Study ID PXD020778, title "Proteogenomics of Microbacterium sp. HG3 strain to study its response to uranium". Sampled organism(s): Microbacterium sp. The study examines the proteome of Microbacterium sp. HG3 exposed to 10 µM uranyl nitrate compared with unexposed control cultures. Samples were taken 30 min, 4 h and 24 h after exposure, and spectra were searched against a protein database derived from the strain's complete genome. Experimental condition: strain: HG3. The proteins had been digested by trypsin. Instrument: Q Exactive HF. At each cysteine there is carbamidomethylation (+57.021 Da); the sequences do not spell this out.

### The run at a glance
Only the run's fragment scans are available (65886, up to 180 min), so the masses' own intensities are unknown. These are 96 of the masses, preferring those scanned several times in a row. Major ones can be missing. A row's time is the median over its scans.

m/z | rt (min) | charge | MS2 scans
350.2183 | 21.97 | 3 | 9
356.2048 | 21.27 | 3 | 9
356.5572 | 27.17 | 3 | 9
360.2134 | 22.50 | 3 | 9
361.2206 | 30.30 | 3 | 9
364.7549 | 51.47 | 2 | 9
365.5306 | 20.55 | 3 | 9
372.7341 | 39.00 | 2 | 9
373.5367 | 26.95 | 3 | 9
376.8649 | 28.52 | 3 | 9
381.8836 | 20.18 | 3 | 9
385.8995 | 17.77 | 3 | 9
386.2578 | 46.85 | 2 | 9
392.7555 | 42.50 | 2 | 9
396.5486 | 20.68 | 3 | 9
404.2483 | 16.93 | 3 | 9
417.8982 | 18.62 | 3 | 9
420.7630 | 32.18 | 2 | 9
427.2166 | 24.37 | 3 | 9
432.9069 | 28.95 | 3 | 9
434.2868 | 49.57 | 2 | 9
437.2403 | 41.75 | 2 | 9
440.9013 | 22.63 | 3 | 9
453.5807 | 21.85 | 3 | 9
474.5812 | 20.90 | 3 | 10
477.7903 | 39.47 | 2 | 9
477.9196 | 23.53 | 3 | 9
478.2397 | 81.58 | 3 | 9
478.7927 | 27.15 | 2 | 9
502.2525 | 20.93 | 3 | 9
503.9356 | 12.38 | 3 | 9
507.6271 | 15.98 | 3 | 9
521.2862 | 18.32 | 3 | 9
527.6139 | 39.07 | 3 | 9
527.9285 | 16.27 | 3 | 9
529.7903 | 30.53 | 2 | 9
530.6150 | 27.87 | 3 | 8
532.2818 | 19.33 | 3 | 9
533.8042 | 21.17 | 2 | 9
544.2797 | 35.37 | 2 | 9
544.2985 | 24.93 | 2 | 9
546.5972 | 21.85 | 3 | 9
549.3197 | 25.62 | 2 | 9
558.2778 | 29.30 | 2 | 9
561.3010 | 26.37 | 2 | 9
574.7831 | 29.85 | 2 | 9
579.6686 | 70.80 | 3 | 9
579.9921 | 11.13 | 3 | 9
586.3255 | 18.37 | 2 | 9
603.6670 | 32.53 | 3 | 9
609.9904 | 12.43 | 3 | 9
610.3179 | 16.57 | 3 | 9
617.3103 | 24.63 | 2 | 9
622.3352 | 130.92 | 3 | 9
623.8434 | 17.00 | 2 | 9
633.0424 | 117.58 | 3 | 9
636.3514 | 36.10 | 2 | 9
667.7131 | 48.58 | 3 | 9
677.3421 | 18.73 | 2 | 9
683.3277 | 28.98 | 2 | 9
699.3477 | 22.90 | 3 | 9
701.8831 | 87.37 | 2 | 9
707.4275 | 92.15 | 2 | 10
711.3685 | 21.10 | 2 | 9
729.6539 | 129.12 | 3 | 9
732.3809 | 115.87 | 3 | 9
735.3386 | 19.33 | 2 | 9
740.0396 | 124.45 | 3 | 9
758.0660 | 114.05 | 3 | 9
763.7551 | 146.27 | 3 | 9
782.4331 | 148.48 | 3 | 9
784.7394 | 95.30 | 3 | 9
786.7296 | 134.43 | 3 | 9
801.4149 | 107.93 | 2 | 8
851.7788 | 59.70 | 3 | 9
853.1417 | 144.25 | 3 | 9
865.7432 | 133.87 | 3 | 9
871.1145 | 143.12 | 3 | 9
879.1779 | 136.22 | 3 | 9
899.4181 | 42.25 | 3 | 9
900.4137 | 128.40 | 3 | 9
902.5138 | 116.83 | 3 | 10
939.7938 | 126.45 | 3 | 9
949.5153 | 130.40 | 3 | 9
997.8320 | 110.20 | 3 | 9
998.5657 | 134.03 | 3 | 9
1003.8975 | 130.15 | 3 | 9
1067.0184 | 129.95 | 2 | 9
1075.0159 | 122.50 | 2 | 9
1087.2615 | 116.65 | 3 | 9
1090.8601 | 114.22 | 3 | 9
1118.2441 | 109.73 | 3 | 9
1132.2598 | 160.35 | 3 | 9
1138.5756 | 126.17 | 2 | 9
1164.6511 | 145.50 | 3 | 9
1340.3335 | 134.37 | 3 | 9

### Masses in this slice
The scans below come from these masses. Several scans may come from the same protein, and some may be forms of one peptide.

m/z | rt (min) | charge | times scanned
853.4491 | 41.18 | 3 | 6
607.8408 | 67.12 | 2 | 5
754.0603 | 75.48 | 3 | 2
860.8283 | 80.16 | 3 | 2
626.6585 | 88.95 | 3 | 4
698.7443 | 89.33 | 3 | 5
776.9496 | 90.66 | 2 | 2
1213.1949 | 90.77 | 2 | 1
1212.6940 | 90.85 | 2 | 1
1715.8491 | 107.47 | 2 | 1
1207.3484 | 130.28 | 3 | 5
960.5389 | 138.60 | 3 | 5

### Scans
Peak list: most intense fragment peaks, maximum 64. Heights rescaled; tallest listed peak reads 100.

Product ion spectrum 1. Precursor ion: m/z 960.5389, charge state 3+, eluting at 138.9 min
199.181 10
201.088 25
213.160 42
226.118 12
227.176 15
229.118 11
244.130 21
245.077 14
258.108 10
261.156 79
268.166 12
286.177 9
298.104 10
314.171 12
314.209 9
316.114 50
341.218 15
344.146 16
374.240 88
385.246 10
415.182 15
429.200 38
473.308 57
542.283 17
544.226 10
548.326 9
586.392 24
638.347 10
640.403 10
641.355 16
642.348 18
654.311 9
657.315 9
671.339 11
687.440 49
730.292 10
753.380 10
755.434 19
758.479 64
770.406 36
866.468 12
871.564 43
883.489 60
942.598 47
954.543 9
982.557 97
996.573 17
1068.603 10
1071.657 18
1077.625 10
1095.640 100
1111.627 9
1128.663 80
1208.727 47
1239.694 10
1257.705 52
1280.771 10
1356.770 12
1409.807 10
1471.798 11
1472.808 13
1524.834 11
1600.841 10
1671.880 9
Fragment assignments: 261.156 [y2], 374.240 [y3], 473.308 [y4], 586.392 [y5], 687.440 [y6], 758.479 [y7], 871.564 [y8], 942.598 [y9], 1128.663 [y11], 1257.705 [y12], 1356.770 [y13], 1471.798 [y14], 1600.841 [y15], 1671.880 [y16], 213.160 [b2], 341.218 [b3], 641.355 [b6], 770.406 [b7], 883.489 [b8], 982.557 [b9], 1095.640 [b10], 548.326 [b10++], 1208.727 [b11], 244.130 [y2-NH3], 1111.627 [y11-NH3], 1239.694 [y12-H2O], 753.380 [b7-NH3], 866.468 [b8-NH3], 1077.625 [b10-H2O], 954.543 [precursor-H2O+++], 199.181 [internal II-CO], 201.088 [internal AE], 227.176 [internal II], 229.118 [internal VE], 245.077 [internal ED], 258.108 [internal GEA], 268.166 [internal LAT-H2O], 286.177 [internal LAT], 298.104 [internal AED-H2O], 314.171 [internal IAE], 314.209 [internal TLV], 316.114 [internal AED], 344.146 [internal EDV], 385.246 [internal ATLV], 415.182 [internal AEDV], 429.200 [internal IAED], 1472.808 [y14 iso1]
First choice: VIQDGKELVIIAEDVEGEALATLVLNK [99%]

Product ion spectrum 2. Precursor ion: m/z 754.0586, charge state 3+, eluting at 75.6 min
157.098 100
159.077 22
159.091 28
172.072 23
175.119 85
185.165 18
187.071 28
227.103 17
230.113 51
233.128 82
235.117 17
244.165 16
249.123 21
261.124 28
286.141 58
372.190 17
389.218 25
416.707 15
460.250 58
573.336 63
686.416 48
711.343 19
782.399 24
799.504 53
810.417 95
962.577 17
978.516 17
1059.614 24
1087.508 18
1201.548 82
Fragment assignments: 389.218 [y3], 460.250 [y4], 573.336 [y5], 686.416 [y6], 799.504 [y7], 962.577 [y8], 1059.614 [y9], 227.103 [b2], 711.343 [b6], 810.417 [b7], 1201.548 [b10], 372.190 [y3-NH3], 233.128 [internal PY-CO], 261.124 [internal PY]
First choice: PERQEAVFEDPYILIANQK [99%]

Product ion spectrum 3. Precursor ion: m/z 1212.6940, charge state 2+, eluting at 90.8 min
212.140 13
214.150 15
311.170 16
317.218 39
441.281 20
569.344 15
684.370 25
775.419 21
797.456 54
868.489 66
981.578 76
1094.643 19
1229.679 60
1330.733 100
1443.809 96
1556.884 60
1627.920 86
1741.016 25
Fragment assignments: 317.218 [y3], 775.419 [y7], 1229.679 [y12], 1330.733 [y13], 1443.809 [y14], 1556.884 [y15], 1627.920 [y16], 1741.016 [y17], 441.281 [b4], 569.344 [b5], 684.370 [b6], 797.456 [b7], 868.489 [b8], 981.578 [b9], 1094.643 [b10], 311.170 [b3-NH3]
First choice: KAQLQDIAILTGGQVITEEVGLK [90%]

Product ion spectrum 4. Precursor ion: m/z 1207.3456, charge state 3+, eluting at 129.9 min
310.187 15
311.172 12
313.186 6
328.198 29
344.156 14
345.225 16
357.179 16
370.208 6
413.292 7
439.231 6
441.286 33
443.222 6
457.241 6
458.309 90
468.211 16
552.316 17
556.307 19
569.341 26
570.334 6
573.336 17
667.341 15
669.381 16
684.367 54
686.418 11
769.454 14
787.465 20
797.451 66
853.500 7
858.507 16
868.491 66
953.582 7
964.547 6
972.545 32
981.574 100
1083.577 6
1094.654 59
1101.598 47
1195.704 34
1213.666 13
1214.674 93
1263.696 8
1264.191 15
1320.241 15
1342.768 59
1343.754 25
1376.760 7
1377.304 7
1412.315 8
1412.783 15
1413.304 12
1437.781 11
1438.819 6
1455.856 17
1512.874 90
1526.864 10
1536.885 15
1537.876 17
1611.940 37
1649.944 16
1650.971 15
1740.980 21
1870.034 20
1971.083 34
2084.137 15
Against scan 3, the neutral mass is about 1195.64 Da heavier. Recurring here: scan 3's b4, b5, b6, b7, b8, b9 and b10. Shifted by that mass: that scan's y3 to 1512.874 (y14 here), y7 to 1971.083 (y18 here).
Fragment assignments: 345.225 [y3], 458.309 [y4], 573.336 [y5], 686.418 [y6], 787.465 [y7], 858.507 [y8], 972.545 [y9], 1101.598 [y10], 1214.674 [y11], 1342.768 [y12], 1455.856 [y13], 1512.874 [y14], 1611.940 [y15], 1740.980 [y16], 1870.034 [y17], 1971.083 [y18], 2084.137 [y19], 1263.696 [y24++], 1320.241 [y25++], 1376.760 [y26++], 1412.315 [y27++], 328.198 [b3], 441.286 [b4], 569.341 [b5], 684.367 [b6], 797.451 [b7], 868.491 [b8], 981.574 [b9], 1094.654 [b10], 1195.704 [b11], 1536.885 [b15], 1649.944 [b16], 556.307 [y5-NH3], 769.454 [y7-H2O], 1083.577 [y10-H2O], 1438.819 [y13-NH3], 310.187 [b3-H2O], 311.172 [b3-NH3], 552.316 [b5-NH3], 667.341 [b6-NH3], 964.547 [b9-NH3], 953.582 [a9], 313.186 [internal AQL], 344.156 [internal TGGQ], 357.179 [internal LQD], 370.208 [internal QLQ], 1264.191 [y24++ iso1], 1537.876 [b15 iso1]
First choice: KAQLQDIAILTGGQVITEEVGLKLENATLDLLGR [99%]

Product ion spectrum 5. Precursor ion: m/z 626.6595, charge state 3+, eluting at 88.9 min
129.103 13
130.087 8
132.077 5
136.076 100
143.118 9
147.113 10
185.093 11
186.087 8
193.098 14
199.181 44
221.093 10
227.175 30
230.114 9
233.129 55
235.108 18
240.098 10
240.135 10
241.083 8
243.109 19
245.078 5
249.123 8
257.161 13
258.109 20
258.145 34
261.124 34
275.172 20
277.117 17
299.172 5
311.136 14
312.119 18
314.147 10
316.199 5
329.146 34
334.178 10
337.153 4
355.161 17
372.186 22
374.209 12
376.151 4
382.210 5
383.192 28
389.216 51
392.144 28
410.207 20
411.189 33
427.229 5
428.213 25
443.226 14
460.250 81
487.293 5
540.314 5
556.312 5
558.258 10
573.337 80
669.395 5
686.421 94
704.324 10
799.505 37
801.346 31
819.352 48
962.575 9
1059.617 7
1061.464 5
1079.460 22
Relative to scan 2, the neutral mass is about 382.20 Da lighter. Shared peaks include that scan's y3, y4, y5, y6, y7, y8 and y9. Shifted by that mass: scan 2's b6 to 329.146 (b3 here), b7 to 428.213 (b4 here), b10 to 819.352 (b7 here).
Fragment assignments: 147.113 [y1], 275.172 [y2], 389.216 [y3], 460.250 [y4], 573.337 [y5], 686.421 [y6], 799.505 [y7], 962.575 [y8], 1059.617 [y9], 258.109 [b2], 329.146 [b3], 428.213 [b4], 704.324 [b6], 819.352 [b7], 1079.460 [b9], 129.103 [y1-H2O], 130.087 [y1-NH3], 257.161 [y2-H2O], 258.145 [y2-NH3], 372.186 [y3-NH3], 443.226 [y4-NH3], 556.312 [y5-NH3], 669.395 [y6-NH3], 240.098 [b2-H2O], 241.083 [b2-NH3], 311.136 [b3-H2O], 312.119 [b3-NH3], 410.207 [b4-H2O], 411.189 [b4-NH3], 558.258 [b5-NH3], 801.346 [b7-H2O], 1061.464 [b9-H2O], 230.114 [a2], 186.087 [internal AN], 199.181 [internal IL-CO], 227.175 [internal IL], 233.129 [internal PY-CO], 243.109 [internal NQ], 245.078 [internal ED], 249.123 [internal FE-CO], 261.124 [internal PY], 277.117 [internal FE], 299.172 [internal IAN], 314.147 [internal ANQ], 374.209 [internal PYI], 376.151 [internal DPY], 392.144 [internal FED], 427.229 [internal IANQ], 487.293 [internal PYIL], 136.076 [Y immonium]
First choice: QEAVFEDPYILIANQK [99%]

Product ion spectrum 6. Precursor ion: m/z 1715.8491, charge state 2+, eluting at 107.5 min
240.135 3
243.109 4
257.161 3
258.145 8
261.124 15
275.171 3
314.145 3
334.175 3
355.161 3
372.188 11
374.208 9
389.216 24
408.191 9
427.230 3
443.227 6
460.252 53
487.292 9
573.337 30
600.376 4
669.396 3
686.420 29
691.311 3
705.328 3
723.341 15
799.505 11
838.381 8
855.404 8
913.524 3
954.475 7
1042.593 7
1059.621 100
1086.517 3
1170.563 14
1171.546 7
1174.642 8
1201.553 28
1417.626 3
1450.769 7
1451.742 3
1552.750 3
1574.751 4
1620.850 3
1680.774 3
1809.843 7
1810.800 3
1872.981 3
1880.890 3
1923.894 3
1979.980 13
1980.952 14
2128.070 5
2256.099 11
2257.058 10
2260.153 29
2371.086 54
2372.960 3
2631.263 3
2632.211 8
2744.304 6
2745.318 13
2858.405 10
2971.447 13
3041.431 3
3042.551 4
Fragment assignments: 275.171 [y2], 389.216 [y3], 460.252 [y4], 573.337 [y5], 686.420 [y6], 799.505 [y7], 1059.621 [y9], 1174.642 [y10], 1450.769 [y12], 1620.850 [y14], 2260.153 [y19], 334.175 [b3], 855.404 [b7], 954.475 [b8], 1170.563 [b10], 1552.750 [b13], 1680.774 [b14], 1809.843 [b15], 1880.890 [b16], 1979.980 [b17], 2256.099 [b19], 2371.086 [b20], 2744.304 [b23], 257.161 [y2-H2O], 258.145 [y2-NH3], 372.188 [y3-NH3], 443.227 [y4-NH3], 669.396 [y6-NH3], 1042.593 [y9-NH3], 691.311 [b6-NH3], 838.381 [b7-NH3], 243.109 [internal NQ], 261.124 [internal PY], 314.145 [internal ANQ], 374.208 [internal PYI], 408.191 [internal PYF], 427.230 [internal IANQ], 487.292 [internal PYIL], 600.376 [internal PYILI], 723.341 [internal PYFVTD], 2745.318 [b23 iso1]
First choice: GYINPYFVTDPERQEAVFEDPYILIANQK isolated at M+1 [90%]

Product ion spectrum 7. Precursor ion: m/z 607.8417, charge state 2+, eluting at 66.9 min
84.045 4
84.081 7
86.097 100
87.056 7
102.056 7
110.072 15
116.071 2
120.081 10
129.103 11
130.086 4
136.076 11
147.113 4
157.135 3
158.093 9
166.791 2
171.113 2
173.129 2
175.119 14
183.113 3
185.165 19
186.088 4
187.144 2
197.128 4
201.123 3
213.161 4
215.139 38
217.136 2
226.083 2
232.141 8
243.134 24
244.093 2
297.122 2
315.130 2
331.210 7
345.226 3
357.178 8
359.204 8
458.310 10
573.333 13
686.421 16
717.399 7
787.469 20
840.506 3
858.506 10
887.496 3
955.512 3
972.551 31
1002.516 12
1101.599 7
Against scan 4, this peptide measures about 2405.35 Da lighter. The peaks in common include scan 4's y3, y4, y5, y6, y7, y8, y9 and y10.
Fragment assignments: 175.119 [y1], 232.141 [y2], 345.226 [y3], 458.310 [y4], 573.333 [y5], 686.421 [y6], 787.469 [y7], 858.506 [y8], 972.551 [y9], 1101.599 [y10], 243.134 [b2], 357.178 [b3], 158.093 [y1-NH3], 215.139 [a2], 171.113 [internal LG], 186.088 [internal NA], 226.083 [internal EN-H2O], 244.093 [internal EN], 297.122 [internal ENA-H2O], 315.130 [internal ENA], 84.045 [E-H2O immonium], 86.097 [L/I immonium], 87.056 [N immonium], 102.056 [E immonium]
First choice: LENATLDLLGR [99%]

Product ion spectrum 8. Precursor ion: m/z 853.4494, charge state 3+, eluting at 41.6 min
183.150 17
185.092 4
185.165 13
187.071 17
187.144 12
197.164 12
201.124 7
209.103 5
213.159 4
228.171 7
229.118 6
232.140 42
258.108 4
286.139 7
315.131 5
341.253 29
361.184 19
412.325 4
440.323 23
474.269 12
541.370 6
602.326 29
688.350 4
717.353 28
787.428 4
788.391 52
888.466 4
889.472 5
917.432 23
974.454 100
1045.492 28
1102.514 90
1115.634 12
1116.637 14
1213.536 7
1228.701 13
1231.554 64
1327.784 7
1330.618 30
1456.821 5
Fragment assignments: 232.140 [y2], 361.184 [y3], 474.269 [y4], 602.326 [y5], 717.353 [y6], 788.391 [y7], 917.432 [y8], 974.454 [y9], 1045.492 [y10], 1102.514 [y11], 1231.554 [y12], 1330.618 [y13], 228.171 [b2], 341.253 [b3], 440.323 [b4], 541.370 [b5], 1115.634 [b10], 1327.784 [b12], 1456.821 [b13], 1213.536 [y12-H2O], 185.165 [internal VI-CO], 187.071 [internal EG], 201.124 [internal VT], 213.159 [internal VI], 229.118 [internal VE], 258.108 [internal EGA], 286.139 [internal VEG], 315.131 [internal ADQ], 1116.637 [b10 iso1]
First choice: KVIVTKDETTIVEGAGEADQIEGR [99%]

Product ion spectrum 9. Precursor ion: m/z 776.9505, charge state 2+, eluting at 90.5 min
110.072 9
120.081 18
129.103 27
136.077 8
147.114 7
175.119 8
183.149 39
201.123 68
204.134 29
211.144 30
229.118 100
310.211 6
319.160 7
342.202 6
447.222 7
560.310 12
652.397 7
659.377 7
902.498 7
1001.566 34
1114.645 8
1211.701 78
Fragment assignments: 147.114 [y1], 204.134 [y2], 319.160 [y3], 447.222 [y4], 560.310 [y5], 659.377 [y6], 902.498 [y8], 1001.566 [y9], 1114.645 [y10], 1211.701 [y11], 229.118 [b2], 342.202 [b3], 129.103 [y1-H2O], 201.123 [a2], 183.149 [internal LP-CO], 211.144 [internal LP], 310.211 [internal PIV]
First choice: DLLPIVDKVIQDGK [99%]

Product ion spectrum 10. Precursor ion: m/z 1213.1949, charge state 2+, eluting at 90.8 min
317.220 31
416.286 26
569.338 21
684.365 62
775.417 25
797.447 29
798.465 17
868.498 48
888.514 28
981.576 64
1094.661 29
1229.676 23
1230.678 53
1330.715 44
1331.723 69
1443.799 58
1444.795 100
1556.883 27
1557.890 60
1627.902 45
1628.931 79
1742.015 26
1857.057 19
Fragment assignments: 317.220 [y3], 416.286 [y4], 775.417 [y7], 888.514 [y8], 1229.676 [y12], 1330.715 [y13], 1443.799 [y14], 1556.883 [y15], 1627.902 [y16], 569.338 [b5], 684.365 [b6], 797.447 [b7], 868.498 [b8], 981.576 [b9], 1094.661 [b10], 1230.678 [y12 iso1], 1331.723 [y13 iso1], 1444.795 [y14 iso1], 1557.890 [y15 iso1]
First choice: KAQLQDIAILTGGQVITEEVGLK isolated at M+1 [99%]

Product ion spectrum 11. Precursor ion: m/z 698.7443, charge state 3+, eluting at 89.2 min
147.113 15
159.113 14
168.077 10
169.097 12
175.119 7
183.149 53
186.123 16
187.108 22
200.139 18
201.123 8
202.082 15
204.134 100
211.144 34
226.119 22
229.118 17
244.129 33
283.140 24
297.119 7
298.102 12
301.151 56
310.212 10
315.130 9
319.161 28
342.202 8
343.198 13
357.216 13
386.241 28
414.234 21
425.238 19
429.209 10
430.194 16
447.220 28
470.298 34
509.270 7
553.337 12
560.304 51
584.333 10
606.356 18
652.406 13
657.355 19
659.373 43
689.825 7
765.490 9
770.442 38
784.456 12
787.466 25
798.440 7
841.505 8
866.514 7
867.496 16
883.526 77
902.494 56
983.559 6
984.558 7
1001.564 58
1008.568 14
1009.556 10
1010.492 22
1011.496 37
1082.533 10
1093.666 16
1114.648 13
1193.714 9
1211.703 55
Relative to scan 9, this peptide measures about 541.32 Da heavier. The peaks in common include scan 9's y3, y4, y5, y6, y8, y9, y10 and y11. Shifted by that mass: scan 9's b2 to 770.442 (b7 here), b3 to 883.526 (b8 here).
Fragment assignments: 147.113 [y1], 204.134 [y2], 319.161 [y3], 447.220 [y4], 560.304 [y5], 659.373 [y6], 787.466 [y7], 902.494 [y8], 1001.564 [y9], 1114.648 [y10], 1211.703 [y11], 606.356 [y11++], 187.108 [b2], 301.151 [b3], 414.234 [b4], 657.355 [b6], 770.442 [b7], 883.526 [b8], 1093.666 [b10], 186.123 [y2-H2O], 429.209 [y4-H2O], 430.194 [y4-NH3], 983.559 [y9-H2O], 169.097 [b2-H2O], 283.140 [b3-H2O], 159.113 [a2], 386.241 [a4], 183.149 [internal LP-CO], 201.123 [internal DL-CO], 202.082 [internal SN], 211.144 [internal LP], 229.118 [internal DL], 244.129 [internal KD], 310.212 [internal PIV], 342.202 [internal DLL], 343.198 [internal VDK], 357.216 [internal IKD], 425.238 [internal PIVD], 470.298 [internal IKDL], 553.337 [internal PIVDK], 652.406 [internal PIVDKV], 984.558 [y9-H2O iso1]
First choice: VSNIKDLLPIVDKVIQDGK [99%]

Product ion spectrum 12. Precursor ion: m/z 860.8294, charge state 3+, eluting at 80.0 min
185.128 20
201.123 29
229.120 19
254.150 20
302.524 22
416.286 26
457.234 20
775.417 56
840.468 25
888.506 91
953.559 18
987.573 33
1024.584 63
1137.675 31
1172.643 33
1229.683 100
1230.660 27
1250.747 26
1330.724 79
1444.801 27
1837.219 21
Against scan 3, the neutral mass is about 156.09 Da heavier. Recurring here: that scan's y7, y12 and y13. Moved by the same mass: that scan's b6 to 840.468 (b7 here), b7 to 953.559 (b8 here), b8 to 1024.584 (b9 here), b9 to 1137.675 (b10 here), b10 to 1250.747 (b11 here).
Fragment assignments: 416.286 [y4], 775.417 [y7], 888.506 [y8], 987.573 [y9], 1172.643 [y11], 1229.683 [y12], 1330.724 [y13], 840.468 [b7], 953.559 [b8], 1024.584 [b9], 1137.675 [b10], 1250.747 [b11], 185.128 [internal IA], 201.123 [internal DI-CO], 229.120 [internal DI]
First choice: RKAQLQDIAILTGGQVITEEVGLK [90%]

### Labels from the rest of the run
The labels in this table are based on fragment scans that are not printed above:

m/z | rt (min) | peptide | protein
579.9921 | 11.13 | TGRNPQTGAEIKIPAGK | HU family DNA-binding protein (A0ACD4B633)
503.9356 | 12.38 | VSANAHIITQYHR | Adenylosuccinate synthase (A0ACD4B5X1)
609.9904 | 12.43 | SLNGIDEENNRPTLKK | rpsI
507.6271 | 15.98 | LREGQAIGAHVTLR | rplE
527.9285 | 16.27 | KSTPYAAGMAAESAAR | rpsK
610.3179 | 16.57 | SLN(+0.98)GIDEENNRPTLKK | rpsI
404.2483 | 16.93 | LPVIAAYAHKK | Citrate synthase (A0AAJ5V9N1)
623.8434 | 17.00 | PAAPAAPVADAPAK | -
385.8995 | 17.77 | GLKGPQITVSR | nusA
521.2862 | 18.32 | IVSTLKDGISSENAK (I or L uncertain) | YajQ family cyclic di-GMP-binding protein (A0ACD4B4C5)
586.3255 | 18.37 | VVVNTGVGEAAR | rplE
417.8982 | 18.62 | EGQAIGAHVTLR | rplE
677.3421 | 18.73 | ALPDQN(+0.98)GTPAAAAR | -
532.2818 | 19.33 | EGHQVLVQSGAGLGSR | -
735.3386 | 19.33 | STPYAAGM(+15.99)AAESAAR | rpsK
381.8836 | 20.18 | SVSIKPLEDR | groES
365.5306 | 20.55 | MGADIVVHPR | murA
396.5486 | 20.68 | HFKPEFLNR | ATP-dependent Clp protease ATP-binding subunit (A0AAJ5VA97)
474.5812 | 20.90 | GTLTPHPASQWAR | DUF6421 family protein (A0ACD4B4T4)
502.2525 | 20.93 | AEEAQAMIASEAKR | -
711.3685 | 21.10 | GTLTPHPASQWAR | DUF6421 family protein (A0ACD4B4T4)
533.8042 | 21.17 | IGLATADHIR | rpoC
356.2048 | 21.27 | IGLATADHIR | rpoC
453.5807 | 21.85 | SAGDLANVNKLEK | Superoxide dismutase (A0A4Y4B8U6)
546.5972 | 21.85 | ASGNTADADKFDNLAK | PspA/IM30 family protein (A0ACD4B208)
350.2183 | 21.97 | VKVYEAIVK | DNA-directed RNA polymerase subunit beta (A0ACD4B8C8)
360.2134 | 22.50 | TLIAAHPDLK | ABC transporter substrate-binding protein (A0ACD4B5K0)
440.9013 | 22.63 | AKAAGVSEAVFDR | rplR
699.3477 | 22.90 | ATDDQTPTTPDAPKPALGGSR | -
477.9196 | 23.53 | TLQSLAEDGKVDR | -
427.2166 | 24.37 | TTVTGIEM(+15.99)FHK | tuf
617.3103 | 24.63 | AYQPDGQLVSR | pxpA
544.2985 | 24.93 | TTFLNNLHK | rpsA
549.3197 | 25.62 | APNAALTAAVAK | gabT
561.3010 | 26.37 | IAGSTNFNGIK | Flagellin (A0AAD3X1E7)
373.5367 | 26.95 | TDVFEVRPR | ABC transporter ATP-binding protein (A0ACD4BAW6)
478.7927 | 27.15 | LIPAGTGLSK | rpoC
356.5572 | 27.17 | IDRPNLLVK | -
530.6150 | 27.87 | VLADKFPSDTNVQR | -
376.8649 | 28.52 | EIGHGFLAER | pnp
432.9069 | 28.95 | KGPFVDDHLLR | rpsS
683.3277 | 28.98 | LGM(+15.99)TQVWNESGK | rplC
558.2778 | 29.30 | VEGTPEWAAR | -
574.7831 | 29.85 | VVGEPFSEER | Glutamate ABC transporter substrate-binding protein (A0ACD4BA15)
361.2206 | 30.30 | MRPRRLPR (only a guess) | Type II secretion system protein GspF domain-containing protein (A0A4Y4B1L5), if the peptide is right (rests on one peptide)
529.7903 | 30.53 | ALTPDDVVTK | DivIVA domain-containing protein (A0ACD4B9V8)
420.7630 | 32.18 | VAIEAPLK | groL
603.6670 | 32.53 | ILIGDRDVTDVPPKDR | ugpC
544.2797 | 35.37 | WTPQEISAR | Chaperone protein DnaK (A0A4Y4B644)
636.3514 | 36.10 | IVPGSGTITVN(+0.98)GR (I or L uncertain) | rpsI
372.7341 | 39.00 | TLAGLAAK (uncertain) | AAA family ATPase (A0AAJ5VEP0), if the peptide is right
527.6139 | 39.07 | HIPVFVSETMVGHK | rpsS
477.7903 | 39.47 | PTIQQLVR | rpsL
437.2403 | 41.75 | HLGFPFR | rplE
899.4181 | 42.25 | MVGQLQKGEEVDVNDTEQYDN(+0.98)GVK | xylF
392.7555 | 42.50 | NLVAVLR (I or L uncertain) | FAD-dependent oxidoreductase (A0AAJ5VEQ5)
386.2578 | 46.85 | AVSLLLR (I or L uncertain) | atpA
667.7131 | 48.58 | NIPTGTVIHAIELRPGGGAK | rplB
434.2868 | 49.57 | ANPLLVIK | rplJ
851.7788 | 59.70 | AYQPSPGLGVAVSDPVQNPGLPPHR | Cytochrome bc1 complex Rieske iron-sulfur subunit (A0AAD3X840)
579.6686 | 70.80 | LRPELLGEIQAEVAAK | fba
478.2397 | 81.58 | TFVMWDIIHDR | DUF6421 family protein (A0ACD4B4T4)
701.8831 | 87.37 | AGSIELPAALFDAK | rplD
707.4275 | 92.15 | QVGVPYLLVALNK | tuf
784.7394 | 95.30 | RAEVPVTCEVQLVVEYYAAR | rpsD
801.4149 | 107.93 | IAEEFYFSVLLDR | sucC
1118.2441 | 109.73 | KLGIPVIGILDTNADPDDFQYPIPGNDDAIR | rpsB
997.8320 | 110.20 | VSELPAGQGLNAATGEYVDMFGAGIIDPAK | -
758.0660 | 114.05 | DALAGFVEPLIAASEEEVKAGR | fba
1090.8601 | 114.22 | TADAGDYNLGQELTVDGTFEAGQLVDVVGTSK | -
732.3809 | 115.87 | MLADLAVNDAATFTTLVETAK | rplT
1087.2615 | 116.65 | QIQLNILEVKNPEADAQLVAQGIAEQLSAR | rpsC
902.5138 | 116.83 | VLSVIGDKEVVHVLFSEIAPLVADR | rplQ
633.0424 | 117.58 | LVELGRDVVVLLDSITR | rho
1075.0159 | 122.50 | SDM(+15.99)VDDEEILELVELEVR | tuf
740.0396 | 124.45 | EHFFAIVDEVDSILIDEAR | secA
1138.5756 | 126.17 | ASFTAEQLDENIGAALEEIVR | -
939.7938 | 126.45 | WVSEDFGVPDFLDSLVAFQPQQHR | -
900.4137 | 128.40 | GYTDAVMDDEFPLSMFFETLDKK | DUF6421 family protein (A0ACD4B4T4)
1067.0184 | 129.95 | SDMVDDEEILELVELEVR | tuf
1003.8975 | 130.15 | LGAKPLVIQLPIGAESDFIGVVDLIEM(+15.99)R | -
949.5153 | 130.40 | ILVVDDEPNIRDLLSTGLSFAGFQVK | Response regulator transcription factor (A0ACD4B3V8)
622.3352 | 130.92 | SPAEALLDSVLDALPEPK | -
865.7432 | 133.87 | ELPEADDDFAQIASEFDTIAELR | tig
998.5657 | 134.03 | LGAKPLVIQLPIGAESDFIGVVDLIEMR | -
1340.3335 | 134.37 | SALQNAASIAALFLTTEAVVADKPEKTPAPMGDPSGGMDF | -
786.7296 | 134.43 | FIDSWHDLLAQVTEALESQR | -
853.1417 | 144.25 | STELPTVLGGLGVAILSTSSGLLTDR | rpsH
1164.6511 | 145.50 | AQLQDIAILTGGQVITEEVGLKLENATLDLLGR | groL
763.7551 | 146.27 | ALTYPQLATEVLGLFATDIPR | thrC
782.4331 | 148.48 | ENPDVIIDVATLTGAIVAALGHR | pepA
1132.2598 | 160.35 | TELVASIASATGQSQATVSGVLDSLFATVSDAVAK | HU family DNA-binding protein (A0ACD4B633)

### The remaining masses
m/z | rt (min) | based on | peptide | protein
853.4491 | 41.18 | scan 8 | KVIVTKDETTIVEGAGEADQIEGR | groL
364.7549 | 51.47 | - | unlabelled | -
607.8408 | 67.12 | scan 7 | LENATLDLLGR | groL
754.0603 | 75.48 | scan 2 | PERQEAVFEDPYILIANQK | groL
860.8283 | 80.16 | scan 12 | RKAQLQDIAILTGGQVITEEVGLK | groL
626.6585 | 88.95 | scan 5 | QEAVFEDPYILIANQK | groL
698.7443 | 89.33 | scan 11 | VSNIKDLLPIVDKVIQDGK | groL
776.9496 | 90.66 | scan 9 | DLLPIVDKVIQDGK | groL
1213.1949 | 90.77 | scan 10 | KAQLQDIAILTGGQVITEEVGLK isolated at M+1 | groL
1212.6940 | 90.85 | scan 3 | KAQLQDIAILTGGQVITEEVGLK | groL
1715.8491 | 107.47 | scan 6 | GYINPYFVTDPERQEAVFEDPYILIANQK isolated at M+1 | groL
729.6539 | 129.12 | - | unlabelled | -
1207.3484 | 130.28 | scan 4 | KAQLQDIAILTGGQVITEEVGLKLENATLDLLGR | groL
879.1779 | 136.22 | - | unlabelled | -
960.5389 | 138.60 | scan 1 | VIQDGKELVIIAEDVEGEALATLVLNK | groL
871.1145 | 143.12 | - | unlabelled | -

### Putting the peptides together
- Scans 1, 2, 3, 4, 5, 6, 7, 8, 9, 10, 11 and 12: 11 peptides of Chaperonin GroEL (groL, A0ACD4B3T3, Microbacterium maritypicum). These scans cover residues 196-264, 283-317 and 320-343 of its 539 residues.